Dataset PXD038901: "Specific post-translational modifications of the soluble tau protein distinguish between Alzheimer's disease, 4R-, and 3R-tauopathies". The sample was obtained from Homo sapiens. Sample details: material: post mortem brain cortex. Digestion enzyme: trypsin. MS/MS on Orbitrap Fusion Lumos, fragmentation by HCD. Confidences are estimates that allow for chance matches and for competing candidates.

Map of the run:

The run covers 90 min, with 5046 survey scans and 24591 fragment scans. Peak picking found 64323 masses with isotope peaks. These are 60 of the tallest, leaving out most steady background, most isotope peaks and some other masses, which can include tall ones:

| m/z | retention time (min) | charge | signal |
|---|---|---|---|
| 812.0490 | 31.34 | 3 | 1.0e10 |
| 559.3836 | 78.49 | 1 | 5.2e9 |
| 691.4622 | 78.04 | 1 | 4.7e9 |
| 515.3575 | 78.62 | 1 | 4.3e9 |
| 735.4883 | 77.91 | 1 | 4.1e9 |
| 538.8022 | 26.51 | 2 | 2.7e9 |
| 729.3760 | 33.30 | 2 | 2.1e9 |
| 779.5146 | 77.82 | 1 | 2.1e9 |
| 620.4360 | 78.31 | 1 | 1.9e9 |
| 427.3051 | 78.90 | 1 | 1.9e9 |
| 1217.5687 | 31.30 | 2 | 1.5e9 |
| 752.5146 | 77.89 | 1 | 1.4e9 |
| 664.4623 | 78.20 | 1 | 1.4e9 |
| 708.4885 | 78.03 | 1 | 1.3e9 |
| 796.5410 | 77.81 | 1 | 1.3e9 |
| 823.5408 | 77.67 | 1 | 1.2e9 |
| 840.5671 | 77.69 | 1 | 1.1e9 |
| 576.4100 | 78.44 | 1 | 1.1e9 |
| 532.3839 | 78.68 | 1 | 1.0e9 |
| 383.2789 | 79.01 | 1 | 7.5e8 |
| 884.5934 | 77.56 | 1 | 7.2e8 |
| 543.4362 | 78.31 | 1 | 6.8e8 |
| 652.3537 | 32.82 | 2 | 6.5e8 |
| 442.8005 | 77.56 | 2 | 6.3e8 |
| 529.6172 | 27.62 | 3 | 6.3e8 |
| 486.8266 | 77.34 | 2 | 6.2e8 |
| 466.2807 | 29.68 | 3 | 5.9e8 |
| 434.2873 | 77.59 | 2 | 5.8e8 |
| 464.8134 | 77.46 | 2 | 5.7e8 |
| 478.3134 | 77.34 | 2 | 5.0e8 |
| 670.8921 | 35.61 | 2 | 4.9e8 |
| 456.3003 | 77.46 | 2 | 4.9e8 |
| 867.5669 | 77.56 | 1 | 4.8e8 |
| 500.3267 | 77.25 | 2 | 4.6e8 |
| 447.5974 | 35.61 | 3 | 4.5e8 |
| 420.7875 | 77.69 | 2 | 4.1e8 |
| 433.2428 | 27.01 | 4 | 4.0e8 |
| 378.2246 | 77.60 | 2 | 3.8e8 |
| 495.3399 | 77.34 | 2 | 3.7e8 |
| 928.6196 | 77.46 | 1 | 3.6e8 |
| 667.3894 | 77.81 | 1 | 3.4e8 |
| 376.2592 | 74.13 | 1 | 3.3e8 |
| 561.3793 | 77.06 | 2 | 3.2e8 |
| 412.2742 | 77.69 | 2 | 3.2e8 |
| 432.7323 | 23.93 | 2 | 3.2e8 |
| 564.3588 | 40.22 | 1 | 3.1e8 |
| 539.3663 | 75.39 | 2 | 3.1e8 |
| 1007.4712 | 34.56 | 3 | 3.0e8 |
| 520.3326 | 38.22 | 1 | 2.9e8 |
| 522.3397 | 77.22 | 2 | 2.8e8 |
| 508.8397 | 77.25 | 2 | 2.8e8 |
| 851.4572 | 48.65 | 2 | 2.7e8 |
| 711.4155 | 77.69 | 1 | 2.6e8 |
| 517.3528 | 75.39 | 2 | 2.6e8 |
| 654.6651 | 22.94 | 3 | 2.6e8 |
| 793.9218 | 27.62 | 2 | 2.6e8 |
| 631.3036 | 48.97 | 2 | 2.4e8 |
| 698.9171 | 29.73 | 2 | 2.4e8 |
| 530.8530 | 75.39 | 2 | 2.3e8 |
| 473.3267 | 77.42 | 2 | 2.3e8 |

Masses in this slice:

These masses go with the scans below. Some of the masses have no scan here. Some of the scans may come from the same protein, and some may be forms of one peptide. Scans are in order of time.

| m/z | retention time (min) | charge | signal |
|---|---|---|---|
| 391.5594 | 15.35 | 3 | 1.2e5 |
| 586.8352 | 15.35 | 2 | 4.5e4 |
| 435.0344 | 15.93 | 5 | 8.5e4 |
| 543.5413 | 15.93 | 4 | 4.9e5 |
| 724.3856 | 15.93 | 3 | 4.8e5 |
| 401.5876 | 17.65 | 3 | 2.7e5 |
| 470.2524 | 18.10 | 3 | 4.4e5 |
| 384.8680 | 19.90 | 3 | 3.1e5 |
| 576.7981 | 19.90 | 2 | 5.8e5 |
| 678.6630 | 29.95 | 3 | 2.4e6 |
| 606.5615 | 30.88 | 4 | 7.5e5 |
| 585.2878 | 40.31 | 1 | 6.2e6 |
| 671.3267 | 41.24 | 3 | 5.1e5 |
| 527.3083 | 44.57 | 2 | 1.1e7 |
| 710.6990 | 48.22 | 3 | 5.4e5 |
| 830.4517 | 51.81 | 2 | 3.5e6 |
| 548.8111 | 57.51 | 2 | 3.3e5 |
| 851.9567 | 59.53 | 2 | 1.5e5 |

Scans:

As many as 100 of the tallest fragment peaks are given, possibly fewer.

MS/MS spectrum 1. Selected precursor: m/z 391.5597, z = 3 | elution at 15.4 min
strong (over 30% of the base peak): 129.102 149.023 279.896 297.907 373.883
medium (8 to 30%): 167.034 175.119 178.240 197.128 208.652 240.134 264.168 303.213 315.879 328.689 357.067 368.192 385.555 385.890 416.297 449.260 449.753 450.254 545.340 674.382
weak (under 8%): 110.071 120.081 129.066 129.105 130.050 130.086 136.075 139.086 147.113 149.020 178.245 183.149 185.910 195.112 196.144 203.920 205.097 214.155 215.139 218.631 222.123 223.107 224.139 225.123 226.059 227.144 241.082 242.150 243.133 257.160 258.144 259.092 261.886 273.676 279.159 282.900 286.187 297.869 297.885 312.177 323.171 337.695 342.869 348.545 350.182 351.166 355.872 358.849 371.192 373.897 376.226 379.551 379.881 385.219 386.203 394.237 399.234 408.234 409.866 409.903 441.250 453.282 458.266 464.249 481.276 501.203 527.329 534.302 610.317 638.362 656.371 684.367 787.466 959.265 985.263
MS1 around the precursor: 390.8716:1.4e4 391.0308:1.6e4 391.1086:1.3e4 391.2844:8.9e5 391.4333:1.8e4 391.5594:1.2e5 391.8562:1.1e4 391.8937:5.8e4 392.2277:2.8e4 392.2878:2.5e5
Best hit: EKQIEELKR
Chance of being right: 99%
Alternatives: none
Matched peaks:
- y1, 175.12
- precursor-H2O+++ iso1, 385.89
- y4, 545.34
- precursor-H2O+++, 385.56
- y5, 674.38
- y3, 416.30
- b2-H2O, 240.13
- y2, 303.21
- y3++, 208.65
- b3-H2O, 368.19
- y5-H2O++, 328.69
- y7-NH3++ iso1, 450.25
- y7-H2O++, 449.26
- y7-NH3++, 449.75
- y4-H2O++, 264.17
- y6++, 394.24
- b4-H2O, 481.28
- y5++, 337.70
- y4-H2O, 527.33
- y5-H2O, 656.37
- y6, 787.47
- y2-NH3, 286.19
- b5-H2O, 610.32
- y8+++, 348.55
- b3, 386.20
- b2, 258.14
- y7++, 458.27
- internal QIE, 371.19

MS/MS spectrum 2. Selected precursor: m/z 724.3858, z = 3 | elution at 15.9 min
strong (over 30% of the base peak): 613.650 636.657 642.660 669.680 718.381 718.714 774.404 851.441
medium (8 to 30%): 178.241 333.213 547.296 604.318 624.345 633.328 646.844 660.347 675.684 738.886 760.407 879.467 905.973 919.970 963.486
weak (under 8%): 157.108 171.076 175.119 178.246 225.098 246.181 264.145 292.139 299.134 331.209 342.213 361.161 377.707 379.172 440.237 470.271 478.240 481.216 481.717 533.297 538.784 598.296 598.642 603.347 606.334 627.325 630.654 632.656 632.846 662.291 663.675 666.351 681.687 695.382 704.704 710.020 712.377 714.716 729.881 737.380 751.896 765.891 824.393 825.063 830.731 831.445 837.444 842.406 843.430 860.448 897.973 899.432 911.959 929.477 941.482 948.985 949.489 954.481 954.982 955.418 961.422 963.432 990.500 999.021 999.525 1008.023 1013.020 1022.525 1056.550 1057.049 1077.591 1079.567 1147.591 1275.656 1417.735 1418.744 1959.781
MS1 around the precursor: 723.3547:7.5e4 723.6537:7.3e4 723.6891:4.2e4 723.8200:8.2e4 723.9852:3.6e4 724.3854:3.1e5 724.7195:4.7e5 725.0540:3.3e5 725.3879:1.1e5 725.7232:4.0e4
Best hit: RGQQQRPLEAQPSAPGHSVK
Chance of being right: 99%
Alternatives: none
Matched peaks:
- precursor-NH3+++, 718.71
- precursor-H2O+++, 718.38
- b14++, 774.40
- b16++, 851.44
- b17++, 919.97
- y3, 333.21
- y6, 624.35
- y9, 879.47
- b11++, 646.84
- b18++, 963.49
- b13++, 738.89
- b9++, 547.30
- b6++, 377.71
- y2, 246.18
- y19++, 1008.02
- b19++, 1013.02
- b18-NH3++, 954.98
- y4, 470.27
- y19-H2O++ iso1, 999.53
- y9++, 440.24
- b9-NH3++, 538.78
- internal HS, 225.10
- b13-H2O++, 729.88
- internal PGHS, 379.17
- b10-NH3, 1147.59
- b11-NH3, 1275.66
- b6-NH3, 737.38
- y19-H2O++, 999.02
- y14 iso1, 1418.74
- y14, 1417.74
- y7, 695.38
- y6-H2O, 606.33
- internal PGHSV, 478.24
- b14-NH3++, 765.89
- y10-NH3, 990.50
- internal PGH, 292.14
- b18-H2O++, 954.48

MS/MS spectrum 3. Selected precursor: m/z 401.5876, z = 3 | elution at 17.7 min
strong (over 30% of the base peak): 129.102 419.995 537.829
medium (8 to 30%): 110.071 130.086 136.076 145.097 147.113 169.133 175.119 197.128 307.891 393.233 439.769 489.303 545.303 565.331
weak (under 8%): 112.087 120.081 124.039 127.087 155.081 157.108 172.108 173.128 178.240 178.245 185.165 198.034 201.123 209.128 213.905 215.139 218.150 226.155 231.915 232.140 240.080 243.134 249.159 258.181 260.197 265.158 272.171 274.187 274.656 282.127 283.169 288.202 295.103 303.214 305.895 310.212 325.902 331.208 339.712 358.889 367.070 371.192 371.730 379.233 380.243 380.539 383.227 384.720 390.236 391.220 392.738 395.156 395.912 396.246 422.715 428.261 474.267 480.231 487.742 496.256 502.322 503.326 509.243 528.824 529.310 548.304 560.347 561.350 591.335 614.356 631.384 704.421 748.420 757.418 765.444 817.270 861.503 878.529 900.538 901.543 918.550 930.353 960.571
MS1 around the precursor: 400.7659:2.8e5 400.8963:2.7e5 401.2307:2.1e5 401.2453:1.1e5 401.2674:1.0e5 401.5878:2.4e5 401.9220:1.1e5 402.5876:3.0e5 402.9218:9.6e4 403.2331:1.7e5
Best hit: KPVLSLPHRR
Chance of being right: 99%
Alternatives: none
Matched peaks:
- y9++, 537.83
- y1, 175.12
- y8++, 489.30
- y7++, 439.77
- imm. H, 110.07
- y4, 565.33
- y4-NH3, 548.30
- y9+++, 358.89
- y6-NH3, 748.42
- y7-NH3, 861.50
- precursor-NH3+++ iso1, 396.25
- y9-H2O++, 528.82
- precursor-NH3+++, 395.91
- y4++, 283.17
- internal PVL, 310.21
- y6++, 383.23
- y6, 765.44
- y7, 878.53
- internal PHR, 391.22
- b2, 226.16
- y5++, 339.71
- imm. R-NH3, 112.09
- y1-H2O, 157.11
- y4-NH3++, 274.66
- y8-NH3, 960.57
- b2-NH3, 209.13
- b8-NH3++, 428.26

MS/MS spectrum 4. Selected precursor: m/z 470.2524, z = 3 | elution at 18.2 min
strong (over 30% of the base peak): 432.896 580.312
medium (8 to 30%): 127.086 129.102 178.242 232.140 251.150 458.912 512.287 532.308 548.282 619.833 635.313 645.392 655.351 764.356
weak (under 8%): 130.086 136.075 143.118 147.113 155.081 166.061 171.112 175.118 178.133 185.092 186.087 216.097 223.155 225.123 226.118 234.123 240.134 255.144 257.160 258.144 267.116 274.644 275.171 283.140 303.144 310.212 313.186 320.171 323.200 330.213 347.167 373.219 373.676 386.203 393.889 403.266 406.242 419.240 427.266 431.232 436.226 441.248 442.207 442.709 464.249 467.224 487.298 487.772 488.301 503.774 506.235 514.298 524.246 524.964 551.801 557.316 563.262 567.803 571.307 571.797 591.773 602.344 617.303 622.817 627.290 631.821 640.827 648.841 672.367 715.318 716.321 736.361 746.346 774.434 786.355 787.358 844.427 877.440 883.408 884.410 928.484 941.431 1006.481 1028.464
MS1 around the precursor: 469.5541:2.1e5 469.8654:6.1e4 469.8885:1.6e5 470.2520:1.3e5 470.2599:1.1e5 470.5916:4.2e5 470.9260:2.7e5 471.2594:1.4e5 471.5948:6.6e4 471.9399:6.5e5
Best hit: YRVESELEKQK
Chance of being right: 99%
Alternatives: none
Matched peaks:
- b6, 764.36
- y1-H2O, 129.10
- y4, 532.31
- b5, 635.31
- y5, 645.39
- b4, 548.28
- precursor-H2O+++, 464.25
- y5++, 323.20
- b7, 877.44
- y3, 403.27
- y1, 147.11
- b8, 1006.48
- b5-H2O, 617.30
- y2-H2O, 257.16
- y2-NH3, 258.14
- y4-H2O, 514.30
- imm. Y, 136.08
- a6, 736.36
- y2, 275.17
- b10++, 631.82
- y1-NH3, 130.09
- y7++, 431.23
- b6-H2O++, 373.68
- internal EKQ, 386.20
- b2-NH3, 303.14
- b3, 419.24
- b2, 320.17
- y6, 774.43
- b6-H2O, 746.35
- b10-H2O++, 622.82
- b4++, 274.64

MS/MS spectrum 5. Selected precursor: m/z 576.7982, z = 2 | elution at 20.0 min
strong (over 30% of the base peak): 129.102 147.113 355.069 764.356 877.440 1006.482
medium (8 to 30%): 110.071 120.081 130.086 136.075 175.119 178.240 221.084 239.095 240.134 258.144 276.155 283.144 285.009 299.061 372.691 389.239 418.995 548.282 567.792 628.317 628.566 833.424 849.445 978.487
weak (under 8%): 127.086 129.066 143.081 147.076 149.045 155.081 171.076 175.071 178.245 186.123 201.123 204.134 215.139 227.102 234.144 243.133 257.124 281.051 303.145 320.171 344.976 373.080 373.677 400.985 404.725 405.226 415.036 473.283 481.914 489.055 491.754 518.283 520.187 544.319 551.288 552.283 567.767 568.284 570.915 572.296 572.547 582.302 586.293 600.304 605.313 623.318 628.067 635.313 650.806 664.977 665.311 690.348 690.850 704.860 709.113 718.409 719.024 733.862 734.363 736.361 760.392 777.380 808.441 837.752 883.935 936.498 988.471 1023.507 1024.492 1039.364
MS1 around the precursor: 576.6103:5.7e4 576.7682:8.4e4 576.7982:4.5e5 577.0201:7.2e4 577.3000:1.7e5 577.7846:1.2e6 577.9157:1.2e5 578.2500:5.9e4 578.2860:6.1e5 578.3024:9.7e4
Compared with scan 4, this peptide measures about 256.15 Da lighter. Shared peaks include that scan's b2, b4, b5, b6, b7, b8 and y1. Moved by the same mass: that scan's y4 to 276.16 (y2 here), y5 to 389.24 (y3 here), y6 to 518.28 (y4 here).
Best hit: YRVESELEK
Chance of being right: 99%
Alternatives: none
Matched peaks:
- b8, 1006.48
- b7, 877.44
- b6, 764.36
- y1, 147.11
- y1-H2O, 129.10
- imm. Y, 136.08
- precursor-H2O++, 567.79
- y2, 276.16
- y1-NH3, 130.09
- a8, 978.49
- y2-H2O, 258.14
- a7, 849.45
- y3, 389.24
- b4, 548.28
- y7, 833.42
- y5, 605.31
- b2-NH3, 303.15
- a6, 736.36
- precursor-NH3++, 568.28
- y6, 734.36
- b5, 635.31
- b6-H2O++, 373.68
- b2, 320.17
- b8-H2O, 988.47
- internal EL, 243.13
- y4, 518.28
- internal EL-CO, 215.14

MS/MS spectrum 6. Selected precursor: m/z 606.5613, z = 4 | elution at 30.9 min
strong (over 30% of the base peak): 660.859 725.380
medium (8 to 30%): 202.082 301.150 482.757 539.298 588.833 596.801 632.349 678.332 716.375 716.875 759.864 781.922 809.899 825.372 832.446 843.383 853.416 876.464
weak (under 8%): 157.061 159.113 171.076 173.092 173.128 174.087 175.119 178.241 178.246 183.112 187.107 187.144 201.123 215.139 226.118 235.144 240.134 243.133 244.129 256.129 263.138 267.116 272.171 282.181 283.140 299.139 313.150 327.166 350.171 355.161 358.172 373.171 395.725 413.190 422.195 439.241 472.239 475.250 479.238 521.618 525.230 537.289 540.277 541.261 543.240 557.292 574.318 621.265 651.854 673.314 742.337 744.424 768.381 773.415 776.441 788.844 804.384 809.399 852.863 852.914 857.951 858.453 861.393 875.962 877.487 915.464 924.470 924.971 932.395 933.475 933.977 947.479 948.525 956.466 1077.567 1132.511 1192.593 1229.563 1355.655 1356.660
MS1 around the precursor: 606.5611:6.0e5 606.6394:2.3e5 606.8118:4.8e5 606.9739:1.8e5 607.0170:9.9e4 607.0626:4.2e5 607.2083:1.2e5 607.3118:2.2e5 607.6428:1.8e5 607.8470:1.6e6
Best hit: NSVGSLDSTIEGSVISSPRPHQR
Chance of being right: 99%
Alternatives: none
Matched peaks:
- y13++, 725.38
- y12++, 660.86
- y14++, 781.92
- y9++, 539.30
- y8++, 482.76
- y11++, 632.35
- y13-H2O++ iso1, 716.88
- y13-H2O++, 716.38
- b9-H2O, 843.38
- y15++, 832.45
- y10++, 588.83
- y16++ iso1, 876.46
- b3, 301.15
- b2, 202.08
- y17++ iso1, 933.98
- internal TI, 215.14
- internal SL-CO, 173.13
- y16++, 875.96
- b3-H2O, 283.14
- y17++, 933.48
- y1, 175.12
- a2, 174.09
- internal SL, 201.12
- internal IE, 243.13
- b7, 673.31
- b9, 861.39
- internal GSLD, 373.17
- internal SV-CO, 159.11
- internal TI-CO, 187.14
- y7++, 439.24
- y12-H2O++, 651.85
- y8-NH3, 947.48
- b10-H2O, 956.47
- y17-NH3++, 924.97
- y4, 537.29
- b8-H2O, 742.34
- internal SVG-H2O, 226.12
- y6-NH3, 773.42
- internal SV, 187.11
- b13-H2O, 1229.56
- b6-H2O, 540.28
- internal SVG, 244.13
- b4, 358.17
- b6-NH3, 541.26
- y6++, 395.73
- y17-H2O++, 924.47
- internal SL-H2O, 183.11
- y14+++, 521.62

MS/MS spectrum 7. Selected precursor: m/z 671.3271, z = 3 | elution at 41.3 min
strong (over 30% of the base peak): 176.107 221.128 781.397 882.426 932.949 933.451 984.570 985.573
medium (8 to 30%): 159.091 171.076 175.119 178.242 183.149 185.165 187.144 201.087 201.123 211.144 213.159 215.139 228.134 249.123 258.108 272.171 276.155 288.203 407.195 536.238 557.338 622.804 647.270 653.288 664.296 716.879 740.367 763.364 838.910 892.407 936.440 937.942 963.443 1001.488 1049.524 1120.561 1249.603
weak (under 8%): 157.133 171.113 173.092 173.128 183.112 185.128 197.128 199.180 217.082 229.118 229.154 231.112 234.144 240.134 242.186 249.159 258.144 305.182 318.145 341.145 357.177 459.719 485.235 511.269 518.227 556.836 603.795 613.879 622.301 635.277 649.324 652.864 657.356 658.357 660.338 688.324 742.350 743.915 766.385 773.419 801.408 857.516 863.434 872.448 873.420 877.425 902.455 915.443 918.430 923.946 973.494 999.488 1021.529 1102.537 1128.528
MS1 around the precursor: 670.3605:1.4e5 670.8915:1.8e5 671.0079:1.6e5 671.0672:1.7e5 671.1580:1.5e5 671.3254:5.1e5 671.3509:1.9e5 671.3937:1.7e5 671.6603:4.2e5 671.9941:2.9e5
Best hit: FTSDLRESIAEVQEMEK
Chance of being right: 99%
Alternatives: none
Matched peaks:
- y15++, 882.43
- y16++ iso1, 933.45
- a2, 221.13
- y13++, 781.40
- y16++, 932.95
- y8, 963.44
- b2, 249.12
- y7, 892.41
- y5, 664.30
- y6, 763.36
- b8, 936.44
- internal SI, 201.12
- b9, 1049.52
- y3, 407.20
- y4, 536.24
- internal VQ, 228.13
- b11, 1249.60
- y14++, 838.91
- y2, 276.16
- internal QE, 258.11
- y5-NH3, 647.27
- b10, 1120.56
- internal AE, 201.09
- y2-H2O, 258.14
- internal SI-CO, 173.13
- b8-H2O, 918.43
- a9, 1021.53
- b2-H2O, 231.11
- y15-H2O++, 873.42
- y16-H2O++, 923.95
- y4-H2O, 518.23
- internal IA-CO, 157.13
- internal DL, 229.12
- internal AE-CO, 173.09
- internal EVQ, 357.18
- internal IA, 185.13
- y16+++, 622.30
- internal SI-H2O, 183.11
- internal ES, 217.08
- b8-H2O++, 459.72
- b3-H2O, 318.15

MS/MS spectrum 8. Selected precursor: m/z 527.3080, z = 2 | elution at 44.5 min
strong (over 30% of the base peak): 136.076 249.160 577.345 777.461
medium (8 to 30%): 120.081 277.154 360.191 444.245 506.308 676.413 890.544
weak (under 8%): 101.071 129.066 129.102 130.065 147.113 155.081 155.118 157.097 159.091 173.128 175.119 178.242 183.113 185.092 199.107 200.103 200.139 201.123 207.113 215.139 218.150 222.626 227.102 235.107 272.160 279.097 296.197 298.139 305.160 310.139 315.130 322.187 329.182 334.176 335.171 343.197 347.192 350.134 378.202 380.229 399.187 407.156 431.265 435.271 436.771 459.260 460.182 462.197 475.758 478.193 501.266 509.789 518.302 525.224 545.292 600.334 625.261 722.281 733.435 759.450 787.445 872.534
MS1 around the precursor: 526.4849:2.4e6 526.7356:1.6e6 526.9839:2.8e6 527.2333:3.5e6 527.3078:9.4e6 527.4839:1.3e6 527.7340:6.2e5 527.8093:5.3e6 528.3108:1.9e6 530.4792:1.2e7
Best hit: YLTVAAIFR
Chance of being right: 99%
Alternatives: none
Matched peaks:
- y7, 777.46
- a2, 249.16
- y5, 577.35
- imm. Y, 136.08
- y6, 676.41
- b2, 277.15
- y4, 506.31
- y8, 890.54
- b3-H2O, 360.19
- imm. F, 120.08
- internal TV-CO, 173.13
- b3, 378.20
- y8-H2O++, 436.77
- precursor-H2O++, 518.30
- y3, 435.27
- internal TV, 201.12
- y1, 175.12
- y2, 322.19
- b4-H2O, 459.26
- internal TV-H2O, 183.11
- y8-H2O, 872.53
- y2-NH3, 305.16
- y7-H2O++, 380.23
- internal LT, 215.14
- internal TVAA, 343.20
- y7-H2O, 759.45
- internal TVA, 272.16

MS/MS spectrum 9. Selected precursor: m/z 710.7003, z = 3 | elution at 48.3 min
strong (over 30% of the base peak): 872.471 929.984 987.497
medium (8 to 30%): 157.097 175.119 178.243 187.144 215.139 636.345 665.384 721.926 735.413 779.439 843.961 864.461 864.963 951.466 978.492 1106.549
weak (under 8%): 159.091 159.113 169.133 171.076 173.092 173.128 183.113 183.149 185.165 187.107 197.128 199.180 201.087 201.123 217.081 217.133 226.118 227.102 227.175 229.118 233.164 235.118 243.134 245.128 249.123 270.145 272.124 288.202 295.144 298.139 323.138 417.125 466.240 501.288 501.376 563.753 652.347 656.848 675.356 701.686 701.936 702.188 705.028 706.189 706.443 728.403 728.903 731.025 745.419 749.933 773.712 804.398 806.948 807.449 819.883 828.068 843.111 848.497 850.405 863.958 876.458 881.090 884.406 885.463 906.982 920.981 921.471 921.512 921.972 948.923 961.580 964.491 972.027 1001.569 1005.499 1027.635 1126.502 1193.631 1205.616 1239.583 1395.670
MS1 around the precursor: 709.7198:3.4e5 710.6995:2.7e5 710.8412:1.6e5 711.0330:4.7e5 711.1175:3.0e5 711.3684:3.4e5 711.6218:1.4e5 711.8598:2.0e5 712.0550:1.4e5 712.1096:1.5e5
Best hit: GVDN(+0.98)GEDIPRDLLVGIYQR
Chance of being right: 99%
Alternatives: none
Matched peaks:
- y17++, 987.50
- y16++, 929.98
- y15++, 872.47
- y11++, 665.38
- y12++, 721.93
- y5, 636.35
- y13++, 779.44
- y6, 735.41
- y14++, 843.96
- b2, 157.10
- b18++, 978.49
- y1, 175.12
- b3, 272.12
- internal DI-CO, 201.12
- y3, 466.24
- internal LL-CO, 199.18
- y7, 848.50
- y16-NH3++ iso1, 921.97
- precursor-NH3+++, 705.03
- internal LL, 227.18
- y8, 961.58
- y16-NH3++, 921.47
- b13, 1395.67
- y16-H2O++, 920.98
- y15-NH3++, 863.96
- internal DN(+0.98)GE, 417.13
- internal DI, 229.12

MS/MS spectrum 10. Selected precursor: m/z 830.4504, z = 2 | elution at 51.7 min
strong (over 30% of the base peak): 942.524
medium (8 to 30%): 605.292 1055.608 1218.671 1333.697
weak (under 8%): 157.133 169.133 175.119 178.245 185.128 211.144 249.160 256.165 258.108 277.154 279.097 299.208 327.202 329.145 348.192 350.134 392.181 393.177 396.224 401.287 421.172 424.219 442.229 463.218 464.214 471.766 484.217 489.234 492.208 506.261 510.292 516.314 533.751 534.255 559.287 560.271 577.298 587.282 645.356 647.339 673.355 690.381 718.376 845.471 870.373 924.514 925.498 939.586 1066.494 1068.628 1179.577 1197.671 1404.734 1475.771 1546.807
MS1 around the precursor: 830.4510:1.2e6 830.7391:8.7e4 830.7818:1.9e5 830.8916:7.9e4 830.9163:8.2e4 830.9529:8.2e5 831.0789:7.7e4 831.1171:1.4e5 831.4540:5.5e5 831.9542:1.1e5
Best hit: IAAADYIPTVEDILR
Chance of being right: 99%
Alternatives: none
Matched peaks:
- y8, 942.52
- y9, 1055.61
- y11, 1333.70
- y10, 1218.67
- b6, 605.29
- y12, 1404.73
- b2, 185.13
- b3, 256.17
- y13, 1475.77
- a6, 577.30
- internal AAAD, 329.15
- internal AADY, 421.17
- b5, 442.23
- y3, 401.29
- b5-H2O, 424.22
- a2, 157.13
- internal AAD, 258.11
- internal ADYI, 463.22
- y1, 175.12
- y8-H2O, 924.51
- internal ADY, 350.13
- y4, 516.31
- y5, 645.36
- b7, 718.38
- y7, 845.47
- internal DYI, 392.18
- b4, 327.20
- internal YI, 277.15
- internal YI-CO, 249.16
- y8++, 471.77
- b6-H2O, 587.28
- y8-NH3, 925.50
- a4, 299.21
- internal DYIP, 489.23
- internal IP, 211.14
- internal DY, 279.10
- y14, 1546.81
- a7, 690.38

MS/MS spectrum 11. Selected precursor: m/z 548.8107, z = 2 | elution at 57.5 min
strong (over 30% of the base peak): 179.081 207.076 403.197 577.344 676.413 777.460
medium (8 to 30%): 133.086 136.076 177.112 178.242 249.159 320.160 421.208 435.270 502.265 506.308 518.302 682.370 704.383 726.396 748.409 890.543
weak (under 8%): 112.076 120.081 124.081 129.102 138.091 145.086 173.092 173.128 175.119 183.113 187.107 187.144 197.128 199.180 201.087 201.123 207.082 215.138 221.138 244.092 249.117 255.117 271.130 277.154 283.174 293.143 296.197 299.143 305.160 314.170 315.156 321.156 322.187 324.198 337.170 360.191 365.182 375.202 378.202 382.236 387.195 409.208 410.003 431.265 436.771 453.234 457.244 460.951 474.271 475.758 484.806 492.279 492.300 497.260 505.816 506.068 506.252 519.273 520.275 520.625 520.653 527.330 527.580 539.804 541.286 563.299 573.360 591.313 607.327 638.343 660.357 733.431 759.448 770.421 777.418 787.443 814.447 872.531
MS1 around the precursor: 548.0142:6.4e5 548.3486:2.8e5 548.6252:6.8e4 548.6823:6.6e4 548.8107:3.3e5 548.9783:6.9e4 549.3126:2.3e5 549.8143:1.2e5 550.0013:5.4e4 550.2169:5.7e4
Compared with scan 8, the neutral mass is about 43.01 Da heavier. Recurring here: scan 8's y1, y2, y3, y4, y5, y6, y7 and y8. Shifted by that mass: that scan's b2 to 320.16, b3 to 421.21.
Best hit: (+43.01)-YLTVAAIFR
Chance of being right: 90%
Alternatives: none
Matched peaks:
- y7, 777.46
- y5, 577.34
- y6, 676.41
- a1, 179.08
- b1, 207.08
- b3-H2O, 403.20
- y8, 890.54
- y4, 506.31
- b2, 320.16
- imm. Y, 136.08
- b4-H2O, 502.27
- b3, 421.21
- y3, 435.27
- y1, 175.12
- y2, 322.19
- y8-H2O++, 436.77
- imm. F, 120.08
- internal TV-CO, 173.13
- b5, 591.31
- y2-NH3, 305.16
- internal TV, 201.12
- a4, 492.28
- y8-H2O, 872.53
- internal LT, 215.14
- b4, 520.28
- internal LT-CO, 187.14
- precursor-H2O++, 539.80
- internal TV-H2O, 183.11
- y7-H2O, 759.45
- internal LT-H2O, 197.13

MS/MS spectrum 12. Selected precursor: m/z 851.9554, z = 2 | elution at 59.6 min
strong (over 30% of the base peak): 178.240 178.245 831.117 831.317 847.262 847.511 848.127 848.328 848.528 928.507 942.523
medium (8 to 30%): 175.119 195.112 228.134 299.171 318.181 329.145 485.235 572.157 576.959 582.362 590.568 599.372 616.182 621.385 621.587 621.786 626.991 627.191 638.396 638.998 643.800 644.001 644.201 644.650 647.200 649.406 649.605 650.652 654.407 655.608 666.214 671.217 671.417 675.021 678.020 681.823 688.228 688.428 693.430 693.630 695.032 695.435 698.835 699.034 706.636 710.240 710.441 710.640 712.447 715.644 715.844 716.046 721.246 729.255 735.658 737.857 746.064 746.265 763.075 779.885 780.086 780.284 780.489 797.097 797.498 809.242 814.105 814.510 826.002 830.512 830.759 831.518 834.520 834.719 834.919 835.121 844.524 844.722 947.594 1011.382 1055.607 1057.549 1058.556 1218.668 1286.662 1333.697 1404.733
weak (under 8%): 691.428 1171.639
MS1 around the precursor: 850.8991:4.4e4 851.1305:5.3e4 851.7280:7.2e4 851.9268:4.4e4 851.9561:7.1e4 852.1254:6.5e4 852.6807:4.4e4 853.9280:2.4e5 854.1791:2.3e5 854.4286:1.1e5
Best hit: (+43.01)-IAAADYIPTVEDILR
Chance of being right: 35%
Alternatives: anything else, probability 65%
Matched peaks:
- y8, 942.52
- b3, 299.17
- b2, 228.13
- b5, 485.24
- y11, 1333.70
- y9, 1055.61
- y1, 175.12
- b10, 1058.56
- y10, 1218.67
- y12, 1404.73

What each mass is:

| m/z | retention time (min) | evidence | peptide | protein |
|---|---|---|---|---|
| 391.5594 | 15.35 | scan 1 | EKQIEELKR | MRTFB |
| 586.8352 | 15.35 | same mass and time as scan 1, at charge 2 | EKQIEELKR | MRTFB |
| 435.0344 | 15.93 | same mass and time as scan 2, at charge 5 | RGQQQRPLEAQPSAPGHSVK | MRTFB |
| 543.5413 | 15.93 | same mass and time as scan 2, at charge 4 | RGQQQRPLEAQPSAPGHSVK | MRTFB |
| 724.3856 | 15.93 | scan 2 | RGQQQRPLEAQPSAPGHSVK | MRTFB |
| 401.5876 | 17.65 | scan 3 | KPVLSLPHRR | IQSEC2 |
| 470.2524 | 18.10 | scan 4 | YRVESELEKQK | IQSEC2 |
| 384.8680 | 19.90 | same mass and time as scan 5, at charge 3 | YRVESELEK | IQSEC2 |
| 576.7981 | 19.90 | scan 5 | YRVESELEK | IQSEC2 |
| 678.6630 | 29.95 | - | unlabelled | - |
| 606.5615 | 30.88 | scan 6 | NSVGSLDSTIEGSVISSPRPHQR | IQSEC2 |
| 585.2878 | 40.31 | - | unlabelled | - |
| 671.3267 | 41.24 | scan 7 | FTSDLRESIAEVQEMEK | IQSEC2 |
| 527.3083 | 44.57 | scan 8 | YLTVAAIFR | TUBB2A (or a close relative) |
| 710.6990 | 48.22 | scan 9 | GVDN(+0.98)GEDIPRDLLVGIYQR | IQSEC2 |
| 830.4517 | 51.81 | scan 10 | IAAADYIPTVEDILR | GNAZ |
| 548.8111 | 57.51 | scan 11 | (+43.01)-YLTVAAIFR | TUBB2A (or a close relative) |
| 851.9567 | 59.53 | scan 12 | (+43.01)-IAAADYIPTVEDILR (only a guess) | GNAZ, if the peptide is right |

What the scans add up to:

- Scans 1 and 2: 2 peptides of Myocardin-related transcription factor B (MRTFB, Q9ULH7). These scans cover residues 567-575 and 596-615 of its 1088 residues.
- Scans 3, 4, 5, 6, 7 and 9: 6 peptides of IQ motif and SEC7 domain-containing protein 2 (IQSEC2, Q5JU85). These scans cover residues 917-935, 962-971, 1072-1099 and 1157-1179 of its 1488 residues.